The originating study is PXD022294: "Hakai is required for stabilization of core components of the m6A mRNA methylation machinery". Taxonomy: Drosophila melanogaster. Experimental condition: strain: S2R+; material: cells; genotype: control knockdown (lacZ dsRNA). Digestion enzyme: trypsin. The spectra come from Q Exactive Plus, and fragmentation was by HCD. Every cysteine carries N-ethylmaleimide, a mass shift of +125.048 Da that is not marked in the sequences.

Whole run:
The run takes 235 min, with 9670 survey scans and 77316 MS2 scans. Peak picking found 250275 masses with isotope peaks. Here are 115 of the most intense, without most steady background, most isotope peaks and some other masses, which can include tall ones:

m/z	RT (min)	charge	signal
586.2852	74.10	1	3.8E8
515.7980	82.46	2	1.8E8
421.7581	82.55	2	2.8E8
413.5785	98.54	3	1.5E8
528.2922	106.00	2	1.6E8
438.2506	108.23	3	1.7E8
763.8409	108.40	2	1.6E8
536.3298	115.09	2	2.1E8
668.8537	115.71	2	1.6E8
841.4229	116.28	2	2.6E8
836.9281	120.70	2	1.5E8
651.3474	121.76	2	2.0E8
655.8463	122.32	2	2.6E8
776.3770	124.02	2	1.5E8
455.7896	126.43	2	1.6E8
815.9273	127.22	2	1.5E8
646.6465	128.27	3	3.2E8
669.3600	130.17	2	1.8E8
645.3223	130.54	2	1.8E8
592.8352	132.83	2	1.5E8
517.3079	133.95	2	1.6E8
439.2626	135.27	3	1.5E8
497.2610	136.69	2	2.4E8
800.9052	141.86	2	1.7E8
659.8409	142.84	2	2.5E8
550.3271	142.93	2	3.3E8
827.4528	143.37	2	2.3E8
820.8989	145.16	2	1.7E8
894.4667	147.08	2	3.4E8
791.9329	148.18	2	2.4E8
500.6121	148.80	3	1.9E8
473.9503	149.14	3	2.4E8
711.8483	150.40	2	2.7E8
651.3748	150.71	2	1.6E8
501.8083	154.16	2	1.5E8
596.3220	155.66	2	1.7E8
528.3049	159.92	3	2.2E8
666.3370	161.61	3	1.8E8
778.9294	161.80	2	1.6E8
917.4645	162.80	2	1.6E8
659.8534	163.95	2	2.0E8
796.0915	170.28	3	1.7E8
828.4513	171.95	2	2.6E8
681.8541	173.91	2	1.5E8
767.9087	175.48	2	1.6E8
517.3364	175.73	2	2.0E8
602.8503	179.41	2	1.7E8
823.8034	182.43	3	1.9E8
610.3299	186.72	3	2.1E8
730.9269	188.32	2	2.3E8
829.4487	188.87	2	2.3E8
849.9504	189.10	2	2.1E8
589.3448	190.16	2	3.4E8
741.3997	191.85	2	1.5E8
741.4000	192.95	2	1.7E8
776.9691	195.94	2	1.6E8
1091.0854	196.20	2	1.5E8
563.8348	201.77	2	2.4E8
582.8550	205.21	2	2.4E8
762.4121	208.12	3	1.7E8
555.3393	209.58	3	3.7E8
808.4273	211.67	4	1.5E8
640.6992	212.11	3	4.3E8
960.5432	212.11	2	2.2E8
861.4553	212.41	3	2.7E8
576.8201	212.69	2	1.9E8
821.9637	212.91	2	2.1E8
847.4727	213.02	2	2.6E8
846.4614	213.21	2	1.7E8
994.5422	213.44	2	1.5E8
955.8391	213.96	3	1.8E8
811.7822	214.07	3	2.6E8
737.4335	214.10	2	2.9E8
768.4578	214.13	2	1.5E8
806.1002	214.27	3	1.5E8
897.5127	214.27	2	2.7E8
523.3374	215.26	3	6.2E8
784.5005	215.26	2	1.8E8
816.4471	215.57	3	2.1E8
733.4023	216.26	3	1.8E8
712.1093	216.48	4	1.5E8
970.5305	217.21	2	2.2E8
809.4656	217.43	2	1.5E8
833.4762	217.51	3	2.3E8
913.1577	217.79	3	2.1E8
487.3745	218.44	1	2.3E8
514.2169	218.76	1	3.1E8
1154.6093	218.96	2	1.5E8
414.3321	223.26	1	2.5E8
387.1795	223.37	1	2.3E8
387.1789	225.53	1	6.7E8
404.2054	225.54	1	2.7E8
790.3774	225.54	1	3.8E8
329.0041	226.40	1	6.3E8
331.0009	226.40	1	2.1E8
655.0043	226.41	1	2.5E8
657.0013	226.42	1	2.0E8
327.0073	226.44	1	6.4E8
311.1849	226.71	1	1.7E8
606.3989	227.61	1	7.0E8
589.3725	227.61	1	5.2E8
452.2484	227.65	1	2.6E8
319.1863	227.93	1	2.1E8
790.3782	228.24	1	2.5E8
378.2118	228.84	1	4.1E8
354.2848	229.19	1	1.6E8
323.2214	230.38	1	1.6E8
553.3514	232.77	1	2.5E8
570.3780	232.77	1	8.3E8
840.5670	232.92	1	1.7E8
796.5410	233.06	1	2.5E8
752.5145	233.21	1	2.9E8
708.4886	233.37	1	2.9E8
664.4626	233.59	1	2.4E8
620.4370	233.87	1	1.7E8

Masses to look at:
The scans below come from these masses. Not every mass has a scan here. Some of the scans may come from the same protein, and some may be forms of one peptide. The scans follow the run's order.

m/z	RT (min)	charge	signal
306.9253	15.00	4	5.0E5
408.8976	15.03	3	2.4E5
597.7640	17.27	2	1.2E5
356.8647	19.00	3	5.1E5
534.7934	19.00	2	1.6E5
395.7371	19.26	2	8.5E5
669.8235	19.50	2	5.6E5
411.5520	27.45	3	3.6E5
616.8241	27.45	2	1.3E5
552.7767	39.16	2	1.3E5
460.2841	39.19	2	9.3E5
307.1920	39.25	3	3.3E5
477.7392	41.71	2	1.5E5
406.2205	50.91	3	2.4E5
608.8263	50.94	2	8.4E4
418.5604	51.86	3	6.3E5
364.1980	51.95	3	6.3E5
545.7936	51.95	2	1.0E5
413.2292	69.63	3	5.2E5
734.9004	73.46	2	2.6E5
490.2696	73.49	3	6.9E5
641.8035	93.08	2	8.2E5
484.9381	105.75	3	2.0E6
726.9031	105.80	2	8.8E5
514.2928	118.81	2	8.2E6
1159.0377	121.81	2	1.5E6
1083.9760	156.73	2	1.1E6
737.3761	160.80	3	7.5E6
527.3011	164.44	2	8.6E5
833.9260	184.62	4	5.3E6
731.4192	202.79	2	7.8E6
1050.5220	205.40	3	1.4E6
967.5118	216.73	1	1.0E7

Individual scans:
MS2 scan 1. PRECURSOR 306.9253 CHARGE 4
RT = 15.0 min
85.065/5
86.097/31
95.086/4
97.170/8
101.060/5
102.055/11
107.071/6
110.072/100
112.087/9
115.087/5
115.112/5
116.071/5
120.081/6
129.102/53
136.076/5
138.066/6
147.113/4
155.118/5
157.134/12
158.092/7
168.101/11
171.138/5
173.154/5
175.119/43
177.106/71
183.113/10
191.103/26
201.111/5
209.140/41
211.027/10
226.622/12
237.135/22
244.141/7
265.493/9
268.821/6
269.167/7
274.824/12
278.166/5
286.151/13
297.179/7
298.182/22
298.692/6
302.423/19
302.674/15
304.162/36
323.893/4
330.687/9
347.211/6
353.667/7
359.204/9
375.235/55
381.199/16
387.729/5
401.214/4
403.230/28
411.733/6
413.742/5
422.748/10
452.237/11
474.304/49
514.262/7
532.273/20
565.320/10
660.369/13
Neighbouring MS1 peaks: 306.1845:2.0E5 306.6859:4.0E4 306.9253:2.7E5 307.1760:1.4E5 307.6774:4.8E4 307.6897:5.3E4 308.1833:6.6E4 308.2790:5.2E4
Top hit: RSHALKEVER
Reliability: 99%
Other candidates: nothing close
Assignments: 175.119 -> y(1), 304.162 -> y(2), 403.230 -> y(3), 532.273 -> y(4), 660.369 -> y(5), 330.687 -> y(5)(2+), 422.748 -> y(7)(2+), 244.141 -> b(2), 381.199 -> b(3), 191.103 -> b(3)(2+), 452.237 -> b(4), 226.622 -> b(4)(2+), 565.320 -> b(5), 347.211 -> b(6)(2+), 411.733 -> b(7)(2+), 274.824 -> b(7)(3+), 158.092 -> y(1)-NH3, 286.151 -> y(2)-H2O, 514.262 -> y(4)-H2O, 413.742 -> y(7)-H2O(2+), 302.423 -> parent-H2O(4+), 86.097 -> immonium L/I, 102.055 -> immonium E, 110.072 -> immonium H, 112.087 -> immonium R-NH3, 302.674 -> parent-H2O(4+) 13C

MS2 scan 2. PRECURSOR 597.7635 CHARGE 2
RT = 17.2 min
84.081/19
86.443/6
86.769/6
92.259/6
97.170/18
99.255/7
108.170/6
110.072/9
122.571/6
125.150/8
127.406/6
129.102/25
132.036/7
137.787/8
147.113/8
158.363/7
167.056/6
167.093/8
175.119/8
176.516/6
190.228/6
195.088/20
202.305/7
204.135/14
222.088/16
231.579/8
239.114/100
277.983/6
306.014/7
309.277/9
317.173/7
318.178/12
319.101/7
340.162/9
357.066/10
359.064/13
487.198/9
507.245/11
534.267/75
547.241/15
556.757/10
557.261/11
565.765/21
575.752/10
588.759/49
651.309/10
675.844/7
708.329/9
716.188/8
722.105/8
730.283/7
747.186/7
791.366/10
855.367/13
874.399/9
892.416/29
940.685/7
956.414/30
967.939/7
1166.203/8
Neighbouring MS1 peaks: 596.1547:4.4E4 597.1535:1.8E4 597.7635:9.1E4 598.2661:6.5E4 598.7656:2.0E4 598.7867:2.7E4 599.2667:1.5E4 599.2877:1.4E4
Top hit: THTM[+15.9949]GGEFNGK
Reliability: 99%
Other candidates: nothing close
Assignments: 147.113 -> y(1), 204.135 -> y(2), 318.178 -> y(3), 651.309 -> y(6), 708.329 -> y(7), 855.367 -> y(8), 956.414 -> y(9), 547.241 -> y(10)(2+), 239.114 -> b(2), 340.162 -> b(3), 487.198 -> b(4), 730.283 -> b(7), 129.102 -> y(1)-H2O, 791.366 -> y(8)-CH4SO, 892.416 -> y(9)-CH4SO, 565.765 -> parent-CH4SO(2+), 588.759 -> parent-H2O(2+), 84.081 -> immonium K-NH3, 110.072 -> immonium H

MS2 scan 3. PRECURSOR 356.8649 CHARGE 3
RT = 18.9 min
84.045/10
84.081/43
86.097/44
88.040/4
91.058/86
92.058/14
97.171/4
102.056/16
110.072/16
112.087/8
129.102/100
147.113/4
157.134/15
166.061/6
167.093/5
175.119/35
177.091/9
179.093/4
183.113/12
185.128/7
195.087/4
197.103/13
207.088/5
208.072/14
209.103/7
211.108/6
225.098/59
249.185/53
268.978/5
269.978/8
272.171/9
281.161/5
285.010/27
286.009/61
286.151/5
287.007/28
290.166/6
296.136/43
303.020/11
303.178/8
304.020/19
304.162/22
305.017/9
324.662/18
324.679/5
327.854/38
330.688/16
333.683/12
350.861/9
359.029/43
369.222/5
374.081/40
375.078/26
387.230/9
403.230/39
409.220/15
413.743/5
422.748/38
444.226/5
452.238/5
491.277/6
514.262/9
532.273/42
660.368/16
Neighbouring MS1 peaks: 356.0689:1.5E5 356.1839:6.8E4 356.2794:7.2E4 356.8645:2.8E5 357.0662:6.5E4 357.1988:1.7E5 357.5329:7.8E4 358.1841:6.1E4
Compared with scan 1, the neutral mass is about 156.10 Da lighter. Recurring here: that scan's y(1), y(2), y(3), y(4), y(5), y(5)(2+) and y(7)(2+). Shifted by that mass, divided by the ion's charge: that scan's b(3) to 225.098 (b(2) here), b(4) to 296.136 (b(3) here), b(5) to 409.220 (b(4) here), b(7)(2+) to 333.683 (b(6)(2+) here).
Top hit: SHALKEVER
Reliability: 99%
Other candidates: nothing close
Assignments: 175.119 -> y(1), 304.162 -> y(2), 403.230 -> y(3), 532.273 -> y(4), 660.368 -> y(5), 330.688 -> y(5)(2+), 387.230 -> y(6)(2+), 422.748 -> y(7)(2+), 491.277 -> y(8)(2+), 327.854 -> y(8)(3+), 225.098 -> b(2), 296.136 -> b(3), 409.220 -> b(4), 333.683 -> b(6)(2+), 286.151 -> y(2)-H2O, 514.262 -> y(4)-H2O, 413.743 -> y(7)-H2O(2+), 207.088 -> b(2)-H2O, 324.679 -> b(6)-H2O(2+), 197.103 -> a(2), 350.861 -> parent-H2O(3+), 84.045 -> immonium E-H2O, 84.081 -> immonium K-NH3, 86.097 -> immonium L/I, 102.056 -> immonium E, 110.072 -> immonium H, 112.087 -> immonium R-NH3

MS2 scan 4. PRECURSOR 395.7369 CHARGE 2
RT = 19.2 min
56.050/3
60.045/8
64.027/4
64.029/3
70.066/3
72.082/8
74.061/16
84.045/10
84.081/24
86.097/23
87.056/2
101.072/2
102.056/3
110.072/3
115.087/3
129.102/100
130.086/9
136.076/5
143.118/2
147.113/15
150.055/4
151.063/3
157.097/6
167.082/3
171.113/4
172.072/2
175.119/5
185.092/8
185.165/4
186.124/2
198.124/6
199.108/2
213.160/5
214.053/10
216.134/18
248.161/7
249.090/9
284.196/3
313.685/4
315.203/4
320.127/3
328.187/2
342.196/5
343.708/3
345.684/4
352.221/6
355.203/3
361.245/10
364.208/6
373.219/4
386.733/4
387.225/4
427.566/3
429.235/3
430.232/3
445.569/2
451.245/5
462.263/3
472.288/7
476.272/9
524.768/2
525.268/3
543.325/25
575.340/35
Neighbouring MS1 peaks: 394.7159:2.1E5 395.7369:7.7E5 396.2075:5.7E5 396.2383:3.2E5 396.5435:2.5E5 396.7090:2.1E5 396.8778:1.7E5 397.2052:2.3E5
Top hit: SKVDLTK
Reliability: 99%
Other candidates: nothing close
Assignments: 147.113 -> y(1), 248.161 -> y(2), 361.245 -> y(3), 476.272 -> y(4), 575.340 -> y(5), 352.221 -> y(6)(2+), 216.134 -> b(2), 315.203 -> b(3), 430.232 -> b(4), 129.102 -> y(1)-H2O, 130.086 -> y(1)-NH3, 343.708 -> y(6)-NH3(2+), 198.124 -> b(2)-H2O, 199.108 -> b(2)-NH3, 60.045 -> a(1), 386.733 -> parent-H2O(2+), 387.225 -> parent-NH3(2+), 328.187 -> internal VDL, 429.235 -> internal VDLT, 72.082 -> immonium V, 74.061 -> immonium T, 84.081 -> immonium K-NH3, 86.097 -> immonium L/I

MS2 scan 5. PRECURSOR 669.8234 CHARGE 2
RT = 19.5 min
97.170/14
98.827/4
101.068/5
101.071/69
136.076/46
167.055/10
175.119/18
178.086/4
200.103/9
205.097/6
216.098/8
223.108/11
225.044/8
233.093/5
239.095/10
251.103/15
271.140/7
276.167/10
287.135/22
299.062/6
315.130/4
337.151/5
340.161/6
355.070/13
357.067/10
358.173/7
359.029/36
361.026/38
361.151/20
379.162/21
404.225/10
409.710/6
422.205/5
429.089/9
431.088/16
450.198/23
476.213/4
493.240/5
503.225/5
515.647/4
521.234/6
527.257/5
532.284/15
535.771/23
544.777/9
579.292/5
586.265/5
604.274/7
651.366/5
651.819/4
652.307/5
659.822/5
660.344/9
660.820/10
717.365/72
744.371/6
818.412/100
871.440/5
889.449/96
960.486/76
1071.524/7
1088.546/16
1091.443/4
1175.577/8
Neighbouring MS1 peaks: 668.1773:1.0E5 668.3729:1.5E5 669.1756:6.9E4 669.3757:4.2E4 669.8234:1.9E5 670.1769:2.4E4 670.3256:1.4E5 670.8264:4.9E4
Top hit: YSQAATGQQQTR
Reliability: 99%
Other candidates: nothing close
Assignments: 175.119 -> y(1), 276.167 -> y(2), 404.225 -> y(3), 532.284 -> y(4), 660.344 -> y(5), 717.365 -> y(6), 818.412 -> y(7), 409.710 -> y(7)(2+), 889.449 -> y(8), 960.486 -> y(9), 1088.546 -> y(10), 544.777 -> y(10)(2+), 1175.577 -> y(11), 251.103 -> b(2), 379.162 -> b(3), 450.198 -> b(4), 521.234 -> b(5), 871.440 -> y(8)-H2O, 1071.524 -> y(10)-NH3, 535.771 -> y(10)-H2O(2+), 579.292 -> y(11)-H2O(2+), 233.093 -> b(2)-H2O, 361.151 -> b(3)-H2O, 503.225 -> b(5)-H2O, 604.274 -> b(6)-H2O, 223.108 -> a(2), 422.205 -> a(4), 493.240 -> a(5), 660.820 -> parent-H2O(2+), 200.103 -> internal QA, 216.098 -> internal SQ, 271.140 -> internal QAA, 287.135 -> internal SQA, 340.161 -> internal QQT-H2O, 358.173 -> internal QQT, 101.071 -> immonium Q, 136.076 -> immonium Y

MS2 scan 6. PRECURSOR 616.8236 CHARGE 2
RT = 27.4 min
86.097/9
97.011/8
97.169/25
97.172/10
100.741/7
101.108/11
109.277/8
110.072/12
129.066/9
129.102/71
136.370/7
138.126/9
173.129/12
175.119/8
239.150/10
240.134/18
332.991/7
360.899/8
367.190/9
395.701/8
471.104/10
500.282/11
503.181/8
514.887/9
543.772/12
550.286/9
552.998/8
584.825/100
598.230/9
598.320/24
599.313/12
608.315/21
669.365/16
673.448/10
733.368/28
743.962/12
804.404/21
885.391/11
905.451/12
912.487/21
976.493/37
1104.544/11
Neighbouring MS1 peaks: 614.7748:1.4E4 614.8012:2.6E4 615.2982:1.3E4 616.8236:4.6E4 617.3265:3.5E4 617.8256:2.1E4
Top hit: KQATAPM[+15.9949]NLSR
Reliability: 99%
Other candidates: nothing close
Assignments: 175.119 -> y(1), 733.368 -> y(6), 367.190 -> y(6)(2+), 804.404 -> y(7), 905.451 -> y(8), 976.493 -> y(9), 1104.544 -> y(10), 500.282 -> b(5), 669.365 -> y(6)-CH4SO, 912.487 -> y(9)-CH4SO, 543.772 -> y(10)-H2O(2+), 239.150 -> b(2)-H2O, 240.134 -> b(2)-NH3, 101.108 -> a(1), 584.825 -> parent-CH4SO(2+), 608.315 -> parent-NH3(2+), 86.097 -> immonium L/I

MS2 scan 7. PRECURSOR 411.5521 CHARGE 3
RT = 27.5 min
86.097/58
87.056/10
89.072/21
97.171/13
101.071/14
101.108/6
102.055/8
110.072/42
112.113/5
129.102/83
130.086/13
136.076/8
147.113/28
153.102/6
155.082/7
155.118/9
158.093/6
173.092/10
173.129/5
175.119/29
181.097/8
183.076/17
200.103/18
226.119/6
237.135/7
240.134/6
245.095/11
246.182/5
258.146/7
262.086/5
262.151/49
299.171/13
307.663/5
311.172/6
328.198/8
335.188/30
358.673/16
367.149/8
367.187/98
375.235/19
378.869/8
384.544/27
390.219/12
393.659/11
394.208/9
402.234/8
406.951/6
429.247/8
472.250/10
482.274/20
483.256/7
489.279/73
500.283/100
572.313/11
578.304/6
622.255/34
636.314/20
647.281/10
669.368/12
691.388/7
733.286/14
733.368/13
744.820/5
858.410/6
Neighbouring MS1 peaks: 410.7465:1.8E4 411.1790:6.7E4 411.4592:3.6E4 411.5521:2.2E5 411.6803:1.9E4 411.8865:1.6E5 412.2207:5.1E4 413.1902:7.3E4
The same neutral mass as scan 6, in a different charge state and at about the same time. The peaks in common include that scan's b(5), y(1), y(6) and y(6)(2+).
Top hit: KQATAPM[+15.9949]NLSR
Reliability: 99%
Other candidates: nothing close
Assignments: 175.119 -> y(1), 262.151 -> y(2), 375.235 -> y(3), 489.279 -> y(4), 636.314 -> y(5), 733.368 -> y(6), 367.187 -> y(6)(2+), 328.198 -> b(3), 429.247 -> b(4), 500.283 -> b(5), 299.171 -> b(6)(2+), 858.410 -> b(8), 158.093 -> y(1)-NH3, 472.250 -> y(4)-NH3, 572.313 -> y(5)-CH4SO, 669.368 -> y(6)-CH4SO, 335.188 -> y(6)-CH4SO(2+), 358.673 -> y(6)-NH3(2+), 240.134 -> b(2)-NH3, 311.172 -> b(3)-NH3, 482.274 -> b(5)-H2O, 483.256 -> b(5)-NH3, 101.108 -> a(1), 390.219 -> parent-CH4SO(3+), 155.082 -> internal AT-H2O, 173.092 -> internal AT, 200.103 -> internal QA, 245.095 -> internal PM[+15.9949], 262.086 -> internal M[+15.9949]N, 86.097 -> immonium L/I, 87.056 -> immonium N, 101.071 -> immonium Q

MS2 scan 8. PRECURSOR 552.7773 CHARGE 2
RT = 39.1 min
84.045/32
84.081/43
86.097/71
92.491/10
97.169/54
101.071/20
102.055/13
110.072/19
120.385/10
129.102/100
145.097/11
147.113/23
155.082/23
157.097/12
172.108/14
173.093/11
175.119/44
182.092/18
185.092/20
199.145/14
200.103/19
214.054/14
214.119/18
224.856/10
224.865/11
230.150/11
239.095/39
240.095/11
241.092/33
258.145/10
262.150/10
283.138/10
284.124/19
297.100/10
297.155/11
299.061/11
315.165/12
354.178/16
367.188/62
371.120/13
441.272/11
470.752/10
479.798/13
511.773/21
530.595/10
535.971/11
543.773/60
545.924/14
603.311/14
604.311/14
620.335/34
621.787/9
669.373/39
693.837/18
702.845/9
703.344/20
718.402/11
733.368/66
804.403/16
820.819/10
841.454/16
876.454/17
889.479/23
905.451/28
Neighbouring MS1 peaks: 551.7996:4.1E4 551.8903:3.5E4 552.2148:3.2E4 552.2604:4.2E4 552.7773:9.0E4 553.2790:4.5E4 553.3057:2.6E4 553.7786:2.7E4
Against scan 6, the neutral mass is about 128.09 Da lighter. Shared peaks include that scan's y(1), y(6), y(6)(2+), y(7) and y(8).
Top hit: QATAPM[+15.9949]NLSR
Reliability: 99%
Other candidates: nothing close
Assignments: 175.119 -> y(1), 262.150 -> y(2), 733.368 -> y(6), 367.188 -> y(6)(2+), 804.403 -> y(7), 905.451 -> y(8), 200.103 -> b(2), 669.373 -> y(6)-CH4SO, 841.454 -> y(8)-CH4SO, 182.092 -> b(2)-H2O, 283.138 -> b(3)-H2O, 284.124 -> b(3)-NH3, 354.178 -> b(4)-H2O, 101.071 -> a(1), 172.108 -> a(2), 543.773 -> parent-H2O(2+), 297.155 -> internal NLS-H2O, 315.165 -> internal NLS, 84.045 -> immonium Q-NH3, 86.097 -> immonium L/I

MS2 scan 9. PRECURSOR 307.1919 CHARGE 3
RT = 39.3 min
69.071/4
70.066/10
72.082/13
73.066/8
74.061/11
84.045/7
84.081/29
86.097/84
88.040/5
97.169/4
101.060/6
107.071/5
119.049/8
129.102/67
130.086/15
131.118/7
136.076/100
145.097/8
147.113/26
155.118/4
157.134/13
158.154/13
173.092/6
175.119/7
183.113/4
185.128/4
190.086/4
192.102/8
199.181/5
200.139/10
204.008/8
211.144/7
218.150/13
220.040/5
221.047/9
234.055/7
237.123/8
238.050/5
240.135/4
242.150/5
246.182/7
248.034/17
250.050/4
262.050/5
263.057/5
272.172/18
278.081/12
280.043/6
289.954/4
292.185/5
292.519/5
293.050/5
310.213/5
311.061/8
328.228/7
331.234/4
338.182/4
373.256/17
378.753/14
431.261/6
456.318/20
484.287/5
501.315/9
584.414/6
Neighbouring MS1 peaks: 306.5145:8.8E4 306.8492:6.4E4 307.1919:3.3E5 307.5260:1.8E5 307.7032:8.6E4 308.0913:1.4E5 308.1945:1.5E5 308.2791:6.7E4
Top hit: YTAKPLVK
Reliability: 99%
Other candidates: nothing close
Assignments: 147.113 -> y(1), 74.061 -> y(1)(2+), 246.182 -> y(2), 456.318 -> y(4), 584.414 -> y(5), 328.228 -> y(6)(2+), 378.753 -> y(7)(2+), 129.102 -> y(1)-H2O, 130.086 -> y(1)-NH3, 237.123 -> a(2), 145.097 -> internal TA-CO, 173.092 -> internal TA, 200.139 -> internal AK, 211.144 -> internal PL, 310.213 -> internal PLV, 70.066 -> immonium P, 72.082 -> immonium V, 84.081 -> immonium K-NH3, 86.097 -> immonium L/I, 136.076 -> immonium Y

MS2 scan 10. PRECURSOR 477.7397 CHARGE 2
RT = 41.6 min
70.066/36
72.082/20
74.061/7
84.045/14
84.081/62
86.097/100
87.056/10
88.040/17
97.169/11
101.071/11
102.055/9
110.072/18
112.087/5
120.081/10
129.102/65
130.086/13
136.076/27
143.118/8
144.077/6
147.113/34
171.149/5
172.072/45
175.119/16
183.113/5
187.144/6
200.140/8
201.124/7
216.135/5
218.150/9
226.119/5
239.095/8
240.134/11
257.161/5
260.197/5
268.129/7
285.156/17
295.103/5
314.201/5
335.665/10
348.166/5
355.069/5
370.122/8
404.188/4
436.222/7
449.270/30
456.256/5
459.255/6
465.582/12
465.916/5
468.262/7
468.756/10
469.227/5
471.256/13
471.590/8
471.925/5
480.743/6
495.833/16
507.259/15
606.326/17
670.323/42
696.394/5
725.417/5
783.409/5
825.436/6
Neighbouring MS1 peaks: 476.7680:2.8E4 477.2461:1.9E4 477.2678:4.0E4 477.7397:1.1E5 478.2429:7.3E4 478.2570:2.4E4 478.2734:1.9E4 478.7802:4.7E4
Top hit: NGIYAM[+15.9949]AAK
Reliability: 99%
Other candidates: nothing close
Assignments: 147.113 -> y(1), 218.150 -> y(2), 436.222 -> y(4), 507.259 -> y(5), 670.323 -> y(6), 335.665 -> y(6)(2+), 783.409 -> y(7), 172.072 -> b(2), 285.156 -> b(3), 129.102 -> y(1)-H2O, 130.086 -> y(1)-NH3, 200.140 -> y(2)-H2O, 201.124 -> y(2)-NH3, 606.326 -> y(6)-CH4SO, 268.129 -> b(3)-NH3, 87.056 -> a(1), 144.077 -> a(2), 257.161 -> a(3), 469.227 -> parent-NH3(2+), 84.081 -> immonium K-NH3, 86.097 -> immonium L/I, 136.076 -> immonium Y

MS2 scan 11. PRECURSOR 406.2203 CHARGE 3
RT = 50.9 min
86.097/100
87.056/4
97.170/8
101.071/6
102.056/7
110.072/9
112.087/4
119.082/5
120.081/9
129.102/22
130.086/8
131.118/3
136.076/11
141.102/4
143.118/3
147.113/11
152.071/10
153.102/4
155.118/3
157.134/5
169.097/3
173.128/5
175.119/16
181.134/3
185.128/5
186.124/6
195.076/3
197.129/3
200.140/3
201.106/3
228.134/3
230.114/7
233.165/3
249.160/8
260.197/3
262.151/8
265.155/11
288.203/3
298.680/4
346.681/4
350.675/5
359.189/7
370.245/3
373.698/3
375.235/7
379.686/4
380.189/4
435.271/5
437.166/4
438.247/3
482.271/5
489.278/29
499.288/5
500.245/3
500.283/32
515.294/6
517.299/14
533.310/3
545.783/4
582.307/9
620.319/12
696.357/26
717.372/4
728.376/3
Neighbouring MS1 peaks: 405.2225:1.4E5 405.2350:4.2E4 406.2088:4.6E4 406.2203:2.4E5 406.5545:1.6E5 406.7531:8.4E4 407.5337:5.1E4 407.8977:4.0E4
Relative to scan 6, this peptide measures about 15.99 Da lighter. Shared peaks include scan 6's b(5) and y(1). Moved by the same mass, divided by the ion's charge: scan 6's y(6) to 717.372, y(6)(2+) to 359.189.
Top hit: KQATAPMNLSR
Reliability: 99%
Other candidates: nothing close
Assignments: 175.119 -> y(1), 262.151 -> y(2), 375.235 -> y(3), 489.278 -> y(4), 620.319 -> y(5), 717.372 -> y(6), 359.189 -> y(6)(2+), 500.283 -> b(5), 728.376 -> b(7), 350.675 -> y(6)-NH3(2+), 120.081 -> b(2)-H2O(2+), 482.271 -> b(5)-H2O, 141.102 -> internal AP-CO, 169.097 -> internal AP, 200.140 -> internal NL-CO, 228.134 -> internal NL, 86.097 -> immonium L/I, 87.056 -> immonium N, 101.071 -> immonium Q, 112.087 -> immonium R-NH3

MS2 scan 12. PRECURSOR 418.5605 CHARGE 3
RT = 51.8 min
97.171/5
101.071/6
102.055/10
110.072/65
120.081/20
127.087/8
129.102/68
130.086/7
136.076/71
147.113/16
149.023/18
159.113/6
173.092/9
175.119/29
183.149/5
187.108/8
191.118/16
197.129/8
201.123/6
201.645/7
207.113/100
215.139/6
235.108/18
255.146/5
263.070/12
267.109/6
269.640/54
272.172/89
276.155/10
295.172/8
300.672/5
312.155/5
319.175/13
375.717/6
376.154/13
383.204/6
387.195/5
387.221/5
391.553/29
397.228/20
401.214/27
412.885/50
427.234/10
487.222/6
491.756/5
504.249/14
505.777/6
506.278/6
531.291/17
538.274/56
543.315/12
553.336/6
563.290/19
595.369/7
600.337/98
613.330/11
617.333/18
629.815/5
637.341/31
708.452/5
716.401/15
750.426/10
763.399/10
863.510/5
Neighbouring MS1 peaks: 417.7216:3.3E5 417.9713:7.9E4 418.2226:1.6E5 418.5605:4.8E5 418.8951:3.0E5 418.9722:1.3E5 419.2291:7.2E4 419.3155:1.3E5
Top hit: KDM[+15.9949]LIVHEPR
Reliability: 99%
Other candidates: nothing close
Assignments: 175.119 -> y(1), 272.172 -> y(2), 401.214 -> y(3), 538.274 -> y(4), 269.640 -> y(4)(2+), 637.341 -> y(5), 319.175 -> y(5)(2+), 750.426 -> y(6), 375.717 -> y(6)(2+), 863.510 -> y(7), 505.777 -> y(8)(2+), 563.290 -> y(9)(2+), 504.249 -> b(4), 617.333 -> b(5), 716.401 -> b(6), 427.234 -> b(7)(2+), 491.756 -> b(8)(2+), 255.146 -> y(2)-NH3, 383.204 -> y(3)-H2O, 531.291 -> y(9)-CH4SO(2+), 487.222 -> b(4)-NH3, 553.336 -> b(5)-CH4SO, 397.228 -> parent-CH4SO(3+), 412.885 -> parent-NH3(3+), 263.070 -> internal DM[+15.9949], 267.109 -> internal HE, 376.154 -> internal DM[+15.9949]L, 102.055 -> immonium E, 110.072 -> immonium H, 506.278 -> y(8)(2+) 13C

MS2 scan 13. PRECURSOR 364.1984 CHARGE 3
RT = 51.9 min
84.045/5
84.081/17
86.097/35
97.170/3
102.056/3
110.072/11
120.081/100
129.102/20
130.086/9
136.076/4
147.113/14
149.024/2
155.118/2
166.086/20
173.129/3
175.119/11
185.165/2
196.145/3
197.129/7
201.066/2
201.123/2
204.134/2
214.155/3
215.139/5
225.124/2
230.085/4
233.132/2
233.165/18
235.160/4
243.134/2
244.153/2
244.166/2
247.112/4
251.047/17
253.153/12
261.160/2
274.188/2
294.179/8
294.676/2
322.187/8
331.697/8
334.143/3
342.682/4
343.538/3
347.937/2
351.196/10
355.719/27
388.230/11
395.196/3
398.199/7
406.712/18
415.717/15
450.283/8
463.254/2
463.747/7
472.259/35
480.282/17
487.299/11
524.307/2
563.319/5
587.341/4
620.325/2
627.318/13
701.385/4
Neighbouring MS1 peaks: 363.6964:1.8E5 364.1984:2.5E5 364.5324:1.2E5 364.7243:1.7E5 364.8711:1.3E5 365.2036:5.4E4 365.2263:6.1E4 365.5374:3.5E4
Top hit: FLENHKFR
Reliability: 99%
Other candidates: nothing close
Assignments: 175.119 -> y(1), 322.187 -> y(2), 450.283 -> y(3), 587.341 -> y(4), 701.385 -> y(5), 351.196 -> y(5)(2+), 415.717 -> y(6)(2+), 472.259 -> y(7)(2+), 261.160 -> b(2), 342.682 -> y(5)-NH3(2+), 406.712 -> y(6)-H2O(2+), 463.254 -> y(7)-H2O(2+), 463.747 -> y(7)-NH3(2+), 233.165 -> a(2), 215.139 -> internal LE-CO, 225.124 -> internal LE-H2O, 243.134 -> internal LE, 84.045 -> immonium E-H2O, 84.081 -> immonium K-NH3, 86.097 -> immonium L/I, 102.056 -> immonium E, 110.072 -> immonium H, 120.081 -> immonium F

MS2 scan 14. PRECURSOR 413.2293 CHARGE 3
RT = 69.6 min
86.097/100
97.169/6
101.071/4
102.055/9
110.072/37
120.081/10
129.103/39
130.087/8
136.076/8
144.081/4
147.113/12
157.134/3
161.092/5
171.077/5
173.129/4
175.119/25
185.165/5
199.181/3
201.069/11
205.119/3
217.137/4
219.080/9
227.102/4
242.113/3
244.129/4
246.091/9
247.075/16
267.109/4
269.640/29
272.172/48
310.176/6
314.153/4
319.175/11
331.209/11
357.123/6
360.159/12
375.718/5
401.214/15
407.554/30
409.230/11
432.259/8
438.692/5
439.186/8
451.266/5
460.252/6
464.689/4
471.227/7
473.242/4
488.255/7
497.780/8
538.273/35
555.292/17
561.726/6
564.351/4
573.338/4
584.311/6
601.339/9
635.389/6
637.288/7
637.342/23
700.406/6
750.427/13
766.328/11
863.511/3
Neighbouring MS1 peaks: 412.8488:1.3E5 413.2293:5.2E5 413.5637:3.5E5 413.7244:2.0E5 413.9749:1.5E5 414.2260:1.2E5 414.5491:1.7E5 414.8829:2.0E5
Against scan 12, the neutral mass is about 15.99 Da lighter. The peaks in common include scan 12's y(3), y(4), y(4)(2+), y(5), y(5)(2+), y(6), y(6)(2+) and y(7). Moved by the same mass, divided by the ion's charge: scan 12's b(4) to 488.255, b(5) to 601.339, b(6) to 700.406, y(8)(2+) to 497.780, y(9)(2+) to 555.292.
Top hit: KDMLIVHEPR
Reliability: 99%
Other candidates: nothing close
Assignments: 175.119 -> y(1), 272.172 -> y(2), 401.214 -> y(3), 538.273 -> y(4), 269.640 -> y(4)(2+), 637.342 -> y(5), 319.175 -> y(5)(2+), 750.427 -> y(6), 375.718 -> y(6)(2+), 863.511 -> y(7), 432.259 -> y(7)(2+), 497.780 -> y(8)(2+), 555.292 -> y(9)(2+), 244.129 -> b(2), 488.255 -> b(4), 601.339 -> b(5), 700.406 -> b(6), 227.102 -> b(2)-NH3, 471.227 -> b(4)-NH3, 584.311 -> b(5)-NH3, 407.554 -> parent-NH3(3+), 219.080 -> internal DM-CO, 247.075 -> internal DM, 267.109 -> internal HE, 360.159 -> internal DML, 473.242 -> internal DMLI, 86.097 -> immonium L/I, 102.055 -> immonium E, 110.072 -> immonium H

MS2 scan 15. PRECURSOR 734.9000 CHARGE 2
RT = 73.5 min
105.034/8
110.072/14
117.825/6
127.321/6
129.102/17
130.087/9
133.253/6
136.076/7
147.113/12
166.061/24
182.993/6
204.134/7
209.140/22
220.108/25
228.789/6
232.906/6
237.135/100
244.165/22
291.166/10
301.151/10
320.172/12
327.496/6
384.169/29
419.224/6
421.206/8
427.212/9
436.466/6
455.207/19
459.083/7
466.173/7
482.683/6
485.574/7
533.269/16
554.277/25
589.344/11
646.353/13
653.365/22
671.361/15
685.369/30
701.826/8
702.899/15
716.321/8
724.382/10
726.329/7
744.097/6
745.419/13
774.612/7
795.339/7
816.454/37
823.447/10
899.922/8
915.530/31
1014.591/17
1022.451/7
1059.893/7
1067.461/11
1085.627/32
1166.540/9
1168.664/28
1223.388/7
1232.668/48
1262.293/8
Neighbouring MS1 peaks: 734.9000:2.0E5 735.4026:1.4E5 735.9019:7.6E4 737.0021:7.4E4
Top hit: VHM[+15.9949]AVVAVINQSGK
Reliability: 99%
Other candidates: nothing close
Assignments: 147.113 -> y(1), 204.134 -> y(2), 291.166 -> y(3), 419.224 -> y(4), 533.269 -> y(5), 646.353 -> y(6), 745.419 -> y(7), 816.454 -> y(8), 915.530 -> y(9), 1014.591 -> y(10), 1085.627 -> y(11), 1232.668 -> y(12), 685.369 -> y(13)(2+), 237.135 -> b(2), 384.169 -> b(3), 455.207 -> b(4), 554.277 -> b(5), 724.382 -> b(7), 823.447 -> b(8), 129.102 -> y(1)-H2O, 130.087 -> y(1)-NH3, 1168.664 -> y(12)-CH4SO, 653.365 -> y(13)-CH4SO(2+), 320.172 -> b(3)-CH4SO, 589.344 -> b(6)-CH4SO, 209.140 -> a(2), 427.212 -> a(4), 702.899 -> parent-CH4SO(2+), 110.072 -> immonium H

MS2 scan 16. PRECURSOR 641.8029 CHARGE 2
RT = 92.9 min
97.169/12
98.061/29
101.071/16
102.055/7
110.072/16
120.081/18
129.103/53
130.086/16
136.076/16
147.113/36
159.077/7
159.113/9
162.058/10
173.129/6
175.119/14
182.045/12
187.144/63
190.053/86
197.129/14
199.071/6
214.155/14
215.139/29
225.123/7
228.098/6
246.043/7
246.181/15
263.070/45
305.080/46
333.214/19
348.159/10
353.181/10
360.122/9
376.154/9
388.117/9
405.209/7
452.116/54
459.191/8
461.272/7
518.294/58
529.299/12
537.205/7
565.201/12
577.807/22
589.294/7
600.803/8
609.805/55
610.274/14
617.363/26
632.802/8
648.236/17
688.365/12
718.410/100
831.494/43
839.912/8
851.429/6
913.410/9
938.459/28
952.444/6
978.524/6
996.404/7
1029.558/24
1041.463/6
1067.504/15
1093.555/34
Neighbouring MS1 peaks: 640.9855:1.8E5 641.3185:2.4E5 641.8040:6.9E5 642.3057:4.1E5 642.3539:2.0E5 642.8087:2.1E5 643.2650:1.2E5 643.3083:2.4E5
Top hit: [+42.0106]-M[+15.9949]DM[+15.9949]ITVGQSVK
Reliability: 99%
Other candidates: nothing close
Assignments: 147.113 -> y(1), 246.181 -> y(2), 333.214 -> y(3), 461.272 -> y(4), 518.294 -> y(5), 617.363 -> y(6), 718.410 -> y(7), 831.494 -> y(8), 978.524 -> y(9), 1093.555 -> y(10), 190.053 -> b(1), 305.080 -> b(2), 452.116 -> b(3), 565.201 -> b(4), 129.103 -> y(1)-H2O, 130.086 -> y(1)-NH3, 1029.558 -> y(10)-CH4SO, 388.117 -> b(3)-CH4SO, 648.236 -> b(5)-H2O, 162.058 -> a(1), 537.205 -> a(4), 609.805 -> parent-CH4SO(2+), 632.802 -> parent-H2O(2+), 187.144 -> internal IT-CO, 197.129 -> internal IT-H2O, 215.139 -> internal IT, 263.070 -> internal DM[+15.9949], 376.154 -> internal DM[+15.9949]I, 101.071 -> immonium Q

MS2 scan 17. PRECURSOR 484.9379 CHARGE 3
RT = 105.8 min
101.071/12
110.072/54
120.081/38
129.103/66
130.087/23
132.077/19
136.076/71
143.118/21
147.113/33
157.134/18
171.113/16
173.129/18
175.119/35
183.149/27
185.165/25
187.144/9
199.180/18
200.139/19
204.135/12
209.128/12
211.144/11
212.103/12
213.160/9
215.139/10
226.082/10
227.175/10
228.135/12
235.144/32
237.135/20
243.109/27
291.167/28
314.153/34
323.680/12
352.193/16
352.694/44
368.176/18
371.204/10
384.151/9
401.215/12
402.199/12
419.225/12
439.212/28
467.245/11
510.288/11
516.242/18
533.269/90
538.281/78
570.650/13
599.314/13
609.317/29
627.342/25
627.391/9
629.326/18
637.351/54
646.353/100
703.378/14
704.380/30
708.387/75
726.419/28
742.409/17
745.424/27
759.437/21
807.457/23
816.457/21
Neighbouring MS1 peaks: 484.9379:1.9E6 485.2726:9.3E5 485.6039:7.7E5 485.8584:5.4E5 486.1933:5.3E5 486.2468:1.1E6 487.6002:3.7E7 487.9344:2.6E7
Compared with scan 15, this peptide measures about 15.99 Da lighter. The peaks in common include that scan's y(1), y(2), y(3), y(4), y(5), y(6), y(7) and y(8). Shifted by that mass: scan 15's b(3) to 368.176, b(4) to 439.212, b(5) to 538.281, b(7) to 708.387, b(8) to 807.457.
Top hit: VHMAVVAVINQSGK
Reliability: 99%
Other candidates: nothing close
Assignments: 147.113 -> y(1), 204.135 -> y(2), 291.167 -> y(3), 419.225 -> y(4), 533.269 -> y(5), 646.353 -> y(6), 323.680 -> y(6)(2+), 745.424 -> y(7), 816.457 -> y(8), 237.135 -> b(2), 368.176 -> b(3), 439.212 -> b(4), 538.281 -> b(5), 637.351 -> b(6), 708.387 -> b(7), 807.457 -> b(8), 129.103 -> y(1)-H2O, 130.087 -> y(1)-NH3, 401.215 -> y(4)-H2O, 402.199 -> y(4)-NH3, 516.242 -> y(5)-NH3, 629.326 -> y(6)-NH3, 510.288 -> a(5), 143.118 -> internal AV-CO, 171.113 -> internal AV, 185.165 -> internal VI-CO, 200.139 -> internal IN-CO, 213.160 -> internal VI, 228.135 -> internal IN, 243.109 -> internal NQ, 101.071 -> immonium Q, 110.072 -> immonium H

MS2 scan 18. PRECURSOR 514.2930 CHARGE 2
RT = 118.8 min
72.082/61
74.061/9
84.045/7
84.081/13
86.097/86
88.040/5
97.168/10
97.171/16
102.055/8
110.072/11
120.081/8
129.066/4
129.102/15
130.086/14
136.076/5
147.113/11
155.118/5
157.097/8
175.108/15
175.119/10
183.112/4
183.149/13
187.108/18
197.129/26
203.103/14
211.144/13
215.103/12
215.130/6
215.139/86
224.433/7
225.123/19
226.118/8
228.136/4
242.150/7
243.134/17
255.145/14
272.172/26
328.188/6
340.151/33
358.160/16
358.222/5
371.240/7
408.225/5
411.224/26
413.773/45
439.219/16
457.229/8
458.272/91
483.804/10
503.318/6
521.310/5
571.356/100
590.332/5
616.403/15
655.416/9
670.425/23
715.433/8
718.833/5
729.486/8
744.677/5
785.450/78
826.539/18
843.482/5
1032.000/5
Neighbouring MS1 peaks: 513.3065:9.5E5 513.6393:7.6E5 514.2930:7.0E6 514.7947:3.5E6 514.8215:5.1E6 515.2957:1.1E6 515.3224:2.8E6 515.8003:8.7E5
Top hit: EIDVISVPR
Reliability: 99%
Other candidates: nothing close
Assignments: 175.119 -> y(1), 272.172 -> y(2), 371.240 -> y(3), 458.272 -> y(4), 571.356 -> y(5), 670.425 -> y(6), 785.450 -> y(7), 243.134 -> b(2), 358.160 -> b(3), 457.229 -> b(4), 255.145 -> y(2)-NH3, 225.123 -> b(2)-H2O, 340.151 -> b(3)-H2O, 439.219 -> b(4)-H2O, 102.055 -> a(1), 215.139 -> a(2), 187.108 -> internal SV, 197.129 -> internal VP, 215.103 -> internal DV, 328.188 -> internal IDV, 72.082 -> immonium V, 84.045 -> immonium E-H2O, 86.097 -> immonium L/I, 88.040 -> immonium D
Likely also present: TTPLLIGSVK, charge 2, m/z 514.82; its peaks: 147.113 -> y(1), 203.103 -> b(2), 503.318 -> y(5), 616.403 -> y(6), 729.486 -> y(7), 826.539 -> y(8)

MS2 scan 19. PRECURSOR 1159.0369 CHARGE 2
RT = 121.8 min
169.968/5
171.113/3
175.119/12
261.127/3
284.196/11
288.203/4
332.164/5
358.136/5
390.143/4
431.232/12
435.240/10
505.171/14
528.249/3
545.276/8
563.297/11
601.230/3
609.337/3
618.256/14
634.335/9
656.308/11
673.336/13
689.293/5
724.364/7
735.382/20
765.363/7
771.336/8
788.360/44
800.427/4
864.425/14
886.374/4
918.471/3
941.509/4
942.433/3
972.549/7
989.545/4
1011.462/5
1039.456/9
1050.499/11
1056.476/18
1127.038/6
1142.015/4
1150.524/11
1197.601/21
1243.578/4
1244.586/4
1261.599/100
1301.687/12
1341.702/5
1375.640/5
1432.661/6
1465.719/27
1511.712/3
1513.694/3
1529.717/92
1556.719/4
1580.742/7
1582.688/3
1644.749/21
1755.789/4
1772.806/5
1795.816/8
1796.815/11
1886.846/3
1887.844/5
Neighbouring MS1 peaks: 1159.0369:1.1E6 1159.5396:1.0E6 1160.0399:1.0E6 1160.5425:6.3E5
Top hit: VALM[+15.9949]NQDPGNPNWETAQM[+15.9949]IR
Reliability: 99%
Other candidates: nothing close
Assignments: 175.119 -> y(1), 288.203 -> y(2), 435.240 -> y(3), 563.297 -> y(4), 634.335 -> y(5), 735.382 -> y(6), 864.425 -> y(7), 1050.499 -> y(8), 1261.599 -> y(10), 1375.640 -> y(11), 1432.661 -> y(12), 1529.717 -> y(13), 765.363 -> y(13)(2+), 1644.749 -> y(14), 1772.806 -> y(15), 1886.846 -> y(16), 171.113 -> b(2), 284.196 -> b(3), 431.232 -> b(4), 545.276 -> b(5), 673.336 -> b(6), 788.360 -> b(7), 942.433 -> b(9), 1056.476 -> b(10), 1582.688 -> b(14), 800.427 -> y(7)-CH4SO, 1197.601 -> y(10)-CH4SO, 1243.578 -> y(10)-H2O, 1465.719 -> y(13)-CH4SO, 1511.712 -> y(13)-H2O, 1580.742 -> y(14)-CH4SO, 1755.789 -> y(15)-NH3, 528.249 -> b(5)-NH3, 609.337 -> b(6)-CH4SO, 656.308 -> b(6)-NH3, 724.364 -> b(7)-CH4SO, 771.336 -> b(7)-NH3, 1039.456 -> b(10)-NH3, 1127.038 -> parent-CH4SO(2+), 1150.524 -> parent-NH3(2+), 261.127 -> internal LM[+15.9949], 332.164 -> internal ALM[+15.9949], 358.136 -> internal NQD, 390.143 -> internal M[+15.9949]NQ, 505.171 -> internal M[+15.9949]NQD, 1244.586 -> y(10)-H2O 13C, 1887.844 -> y(16) 13C

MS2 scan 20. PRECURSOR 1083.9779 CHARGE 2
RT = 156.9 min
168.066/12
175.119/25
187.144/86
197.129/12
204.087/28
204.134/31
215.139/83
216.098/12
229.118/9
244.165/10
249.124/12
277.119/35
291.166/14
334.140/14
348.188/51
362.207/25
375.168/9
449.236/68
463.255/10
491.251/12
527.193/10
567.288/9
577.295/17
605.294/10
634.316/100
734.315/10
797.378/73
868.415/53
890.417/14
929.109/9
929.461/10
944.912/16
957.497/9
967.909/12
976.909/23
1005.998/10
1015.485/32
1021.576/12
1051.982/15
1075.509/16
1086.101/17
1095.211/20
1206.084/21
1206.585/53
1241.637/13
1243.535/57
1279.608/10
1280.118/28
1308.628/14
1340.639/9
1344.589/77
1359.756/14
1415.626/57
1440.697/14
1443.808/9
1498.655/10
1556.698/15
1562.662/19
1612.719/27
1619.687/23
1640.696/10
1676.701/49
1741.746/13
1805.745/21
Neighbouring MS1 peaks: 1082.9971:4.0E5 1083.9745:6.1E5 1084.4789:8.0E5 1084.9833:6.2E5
Top hit: TIFEGGM[+15.9949]ATCFAYGQTGSGK
Reliability: 99%
Other candidates: nothing close
Assignments: 204.134 -> y(2), 291.166 -> y(3), 348.188 -> y(4), 449.236 -> y(5), 577.295 -> y(6), 634.316 -> y(7), 797.378 -> y(8), 868.415 -> y(9), 1015.485 -> y(10), 1243.535 -> y(11), 1344.589 -> y(12), 1415.626 -> y(13), 1562.662 -> y(14), 1619.687 -> y(15), 1676.701 -> y(16), 1805.745 -> y(17), 976.909 -> y(18)(2+), 215.139 -> b(2), 362.207 -> b(3), 491.251 -> b(4), 605.294 -> b(6), 1498.655 -> y(14)-CH4SO, 1741.746 -> y(17)-CH4SO, 944.912 -> y(18)-CH4SO(2+), 967.909 -> y(18)-H2O(2+), 197.129 -> b(2)-H2O, 734.315 -> b(7)-H2O, 187.144 -> a(2), 463.255 -> a(4), 1051.982 -> parent-CH4SO(2+), 249.124 -> internal FE-CO, 277.119 -> internal FE, 334.140 -> internal FEG

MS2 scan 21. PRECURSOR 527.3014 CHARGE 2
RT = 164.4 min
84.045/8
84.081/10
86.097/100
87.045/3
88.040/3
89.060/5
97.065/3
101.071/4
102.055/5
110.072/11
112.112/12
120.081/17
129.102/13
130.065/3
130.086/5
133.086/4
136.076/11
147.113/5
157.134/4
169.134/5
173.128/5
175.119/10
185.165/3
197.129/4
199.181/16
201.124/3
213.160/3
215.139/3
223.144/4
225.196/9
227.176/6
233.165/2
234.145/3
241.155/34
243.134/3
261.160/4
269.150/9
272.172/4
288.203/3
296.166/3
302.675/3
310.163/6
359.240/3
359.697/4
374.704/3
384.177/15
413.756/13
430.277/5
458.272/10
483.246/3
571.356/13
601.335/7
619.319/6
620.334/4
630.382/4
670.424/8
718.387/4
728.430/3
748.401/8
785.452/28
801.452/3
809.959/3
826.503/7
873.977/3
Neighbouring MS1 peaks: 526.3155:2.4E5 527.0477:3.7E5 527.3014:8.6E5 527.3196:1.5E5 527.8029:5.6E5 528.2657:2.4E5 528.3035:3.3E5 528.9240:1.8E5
Relative to scan 18, this peptide measures about 26.02 Da heavier. Shared peaks include scan 18's y(1), y(2), y(4), y(5), y(6) and y(7). Moved by the same mass: that scan's b(2) to 269.150, b(3) to 384.177, b(4) to 483.246.
Top hit: [+26.0157]-EIDVISVPR
Reliability: 90%
Other candidates: nothing close
Assignments: 175.119 -> y(1), 272.172 -> y(2), 458.272 -> y(4), 571.356 -> y(5), 670.424 -> y(6), 785.452 -> y(7), 269.150 -> b(2), 384.177 -> b(3), 483.246 -> b(4), 241.155 -> a(2), 169.134 -> internal VP-CO, 173.128 -> internal IS-CO, 185.165 -> internal VI-CO, 197.129 -> internal VP, 201.124 -> internal IS, 213.160 -> internal VI, 84.045 -> immonium E-H2O, 86.097 -> immonium L/I, 88.040 -> immonium D, 102.055 -> immonium E

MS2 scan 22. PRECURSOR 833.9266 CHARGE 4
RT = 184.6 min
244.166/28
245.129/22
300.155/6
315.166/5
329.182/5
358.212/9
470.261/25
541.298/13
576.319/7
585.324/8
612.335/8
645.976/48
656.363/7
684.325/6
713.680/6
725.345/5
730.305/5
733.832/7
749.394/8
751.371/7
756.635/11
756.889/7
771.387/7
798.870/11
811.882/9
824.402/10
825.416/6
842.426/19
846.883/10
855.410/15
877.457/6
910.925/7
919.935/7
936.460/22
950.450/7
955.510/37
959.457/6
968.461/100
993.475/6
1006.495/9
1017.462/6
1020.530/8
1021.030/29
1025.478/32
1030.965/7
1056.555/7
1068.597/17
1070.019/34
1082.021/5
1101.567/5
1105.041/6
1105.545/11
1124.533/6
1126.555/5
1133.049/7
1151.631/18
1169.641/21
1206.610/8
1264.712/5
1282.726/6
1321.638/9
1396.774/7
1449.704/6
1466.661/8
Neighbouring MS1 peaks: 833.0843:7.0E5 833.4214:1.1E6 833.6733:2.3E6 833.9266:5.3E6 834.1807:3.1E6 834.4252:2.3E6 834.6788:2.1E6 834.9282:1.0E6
Top hit: GKEVELDAILTLNPELM[+15.9949]QDTVEQHAAPEPK isolated at M+1
Reliability: 99%
Other candidates: nothing close
Assignments: 244.166 -> y(2), 470.261 -> y(4), 541.298 -> y(5), 612.335 -> y(6), 749.394 -> y(7), 877.457 -> y(8), 1006.495 -> y(9), 1206.610 -> y(11), 1321.638 -> y(12), 1449.704 -> y(13), 725.345 -> y(13)(2+), 798.870 -> y(14)(2+), 855.410 -> y(15)(2+), 919.935 -> y(16)(2+), 968.461 -> y(17)(2+), 645.976 -> y(17)(3+), 1025.478 -> y(18)(2+), 1082.021 -> y(19)(2+), 315.166 -> b(3), 656.363 -> b(6), 771.387 -> b(7), 842.426 -> b(8), 955.510 -> b(9), 1068.597 -> b(10), 1169.641 -> b(11), 585.324 -> b(11)(2+), 1282.726 -> b(12), 1396.774 -> b(13), 910.925 -> y(16)-H2O(2+), 936.460 -> y(17)-CH4SO(2+), 959.457 -> y(17)-H2O(2+), 993.475 -> y(18)-CH4SO(2+), 1151.631 -> b(11)-H2O, 576.319 -> b(11)-H2O(2+), 1264.712 -> b(12)-H2O, 300.155 -> internal LDA, 329.182 -> internal TLN, 730.305 -> internal PELM[+15.9949]QD

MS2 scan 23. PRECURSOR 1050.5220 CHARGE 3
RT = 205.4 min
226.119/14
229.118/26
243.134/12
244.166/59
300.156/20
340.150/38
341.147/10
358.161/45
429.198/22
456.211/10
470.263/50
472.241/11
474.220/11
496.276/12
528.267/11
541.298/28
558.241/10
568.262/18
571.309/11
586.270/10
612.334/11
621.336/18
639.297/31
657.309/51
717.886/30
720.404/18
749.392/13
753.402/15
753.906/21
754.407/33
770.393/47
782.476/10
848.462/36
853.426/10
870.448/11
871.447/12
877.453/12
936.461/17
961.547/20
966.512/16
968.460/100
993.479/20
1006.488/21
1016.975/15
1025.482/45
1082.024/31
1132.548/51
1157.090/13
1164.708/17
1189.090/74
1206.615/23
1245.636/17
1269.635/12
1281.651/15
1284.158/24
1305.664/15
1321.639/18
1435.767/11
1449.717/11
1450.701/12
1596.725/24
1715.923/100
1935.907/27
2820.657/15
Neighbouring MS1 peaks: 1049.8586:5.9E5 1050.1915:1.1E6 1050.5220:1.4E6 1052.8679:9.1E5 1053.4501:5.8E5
Top hit: EVELDAILTLNPELM[+15.9949]QDTVEQHAAPEPK isolated at M+3
Reliability: 99%
Other candidates: nothing close
Assignments: 244.166 -> y(2), 470.263 -> y(4), 541.298 -> y(5), 612.334 -> y(6), 749.392 -> y(7), 877.453 -> y(8), 1006.488 -> y(9), 1206.615 -> y(11), 1321.639 -> y(12), 1596.725 -> y(14), 1935.907 -> y(17), 968.460 -> y(17)(2+), 1025.482 -> y(18)(2+), 1082.024 -> y(19)(2+), 1132.548 -> y(20)(2+), 1189.090 -> y(21)(2+), 1245.636 -> y(22)(2+), 229.118 -> b(2), 358.161 -> b(3), 586.270 -> b(5), 657.309 -> b(6), 770.393 -> b(7), 936.461 -> y(17)-CH4SO(2+), 993.479 -> y(18)-CH4SO(2+), 1016.975 -> y(18)-NH3(2+), 1157.090 -> y(21)-CH4SO(2+), 340.150 -> b(3)-H2O, 568.262 -> b(5)-H2O, 639.297 -> b(6)-H2O, 966.512 -> b(9)-H2O, 243.134 -> internal EL, 300.156 -> internal LDA, 341.147 -> internal NPE, 429.198 -> internal ELDA

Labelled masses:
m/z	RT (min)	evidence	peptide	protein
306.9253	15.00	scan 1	RSHALKEVER	Klp10A
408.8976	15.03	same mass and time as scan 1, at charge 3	RSHALKEVER	Klp10A
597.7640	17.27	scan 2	THTM[+15.9949]GGEFNGK	Klp10A
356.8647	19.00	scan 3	SHALKEVER	Klp10A
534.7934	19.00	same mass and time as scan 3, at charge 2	SHALKEVER	Klp10A
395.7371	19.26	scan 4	SKVDLTK	Klp10A
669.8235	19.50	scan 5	YSQAATGQQQTR	Klp10A
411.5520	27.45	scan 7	KQATAPM[+15.9949]NLSR	Klp10A
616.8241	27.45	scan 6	KQATAPM[+15.9949]NLSR	Klp10A
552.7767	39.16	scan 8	QATAPM[+15.9949]NLSR	Klp10A
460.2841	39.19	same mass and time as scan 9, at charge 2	YTAKPLVK	Klp10A
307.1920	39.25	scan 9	YTAKPLVK	Klp10A
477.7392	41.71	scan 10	NGIYAM[+15.9949]AAK	Klp10A
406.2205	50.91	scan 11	KQATAPMNLSR	Klp10A
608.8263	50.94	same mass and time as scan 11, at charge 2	KQATAPMNLSR	Klp10A
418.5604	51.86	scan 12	KDM[+15.9949]LIVHEPR	Klp10A
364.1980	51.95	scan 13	FLENHKFR	Klp10A
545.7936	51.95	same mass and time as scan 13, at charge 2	FLENHKFR	Klp10A
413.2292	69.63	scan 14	KDMLIVHEPR	Klp10A
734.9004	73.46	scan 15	VHM[+15.9949]AVVAVINQSGK	Klp10A
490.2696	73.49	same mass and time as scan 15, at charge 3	VHM[+15.9949]AVVAVINQSGK	Klp10A
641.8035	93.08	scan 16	[+42.0106]-M[+15.9949]DM[+15.9949]ITVGQSVK	Klp10A
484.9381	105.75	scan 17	VHMAVVAVINQSGK	Klp10A
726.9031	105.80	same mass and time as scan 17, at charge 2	VHMAVVAVINQSGK	Klp10A
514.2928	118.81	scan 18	EIDVISVPR	Klp10A
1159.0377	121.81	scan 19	VALM[+15.9949]NQDPGNPNWETAQM[+15.9949]IR	Klp10A
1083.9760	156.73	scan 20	TIFEGGM[+15.9949]ATCFAYGQTGSGK	Klp10A
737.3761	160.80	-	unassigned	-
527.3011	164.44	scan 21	[+26.0157]-EIDVISVPR	Klp10A
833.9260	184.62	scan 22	GKEVELDAILTLNPELM[+15.9949]QDTVEQHAAPEPK isolated at M+1	Klp10A
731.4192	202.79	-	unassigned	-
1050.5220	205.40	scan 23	EVELDAILTLNPELM[+15.9949]QDTVEQHAAPEPK isolated at M+3	Klp10A
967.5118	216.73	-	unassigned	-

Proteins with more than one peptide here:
- Scans 1, 2, 3, 4, 5, 6, 7, 8, 9, 10, 11, 12, 13, 14, 15, 16, 17, 18, 19, 20, 21, 22 and 23: 18 peptides of Kinesin-like protein Klp10A (Klp10A, Q960Z0). These scans cover residues 1-11, 19-32, 46-86, 156-167, 209-218, 238-257, 297-330, 347-385 and 391-399 of its 805 residues.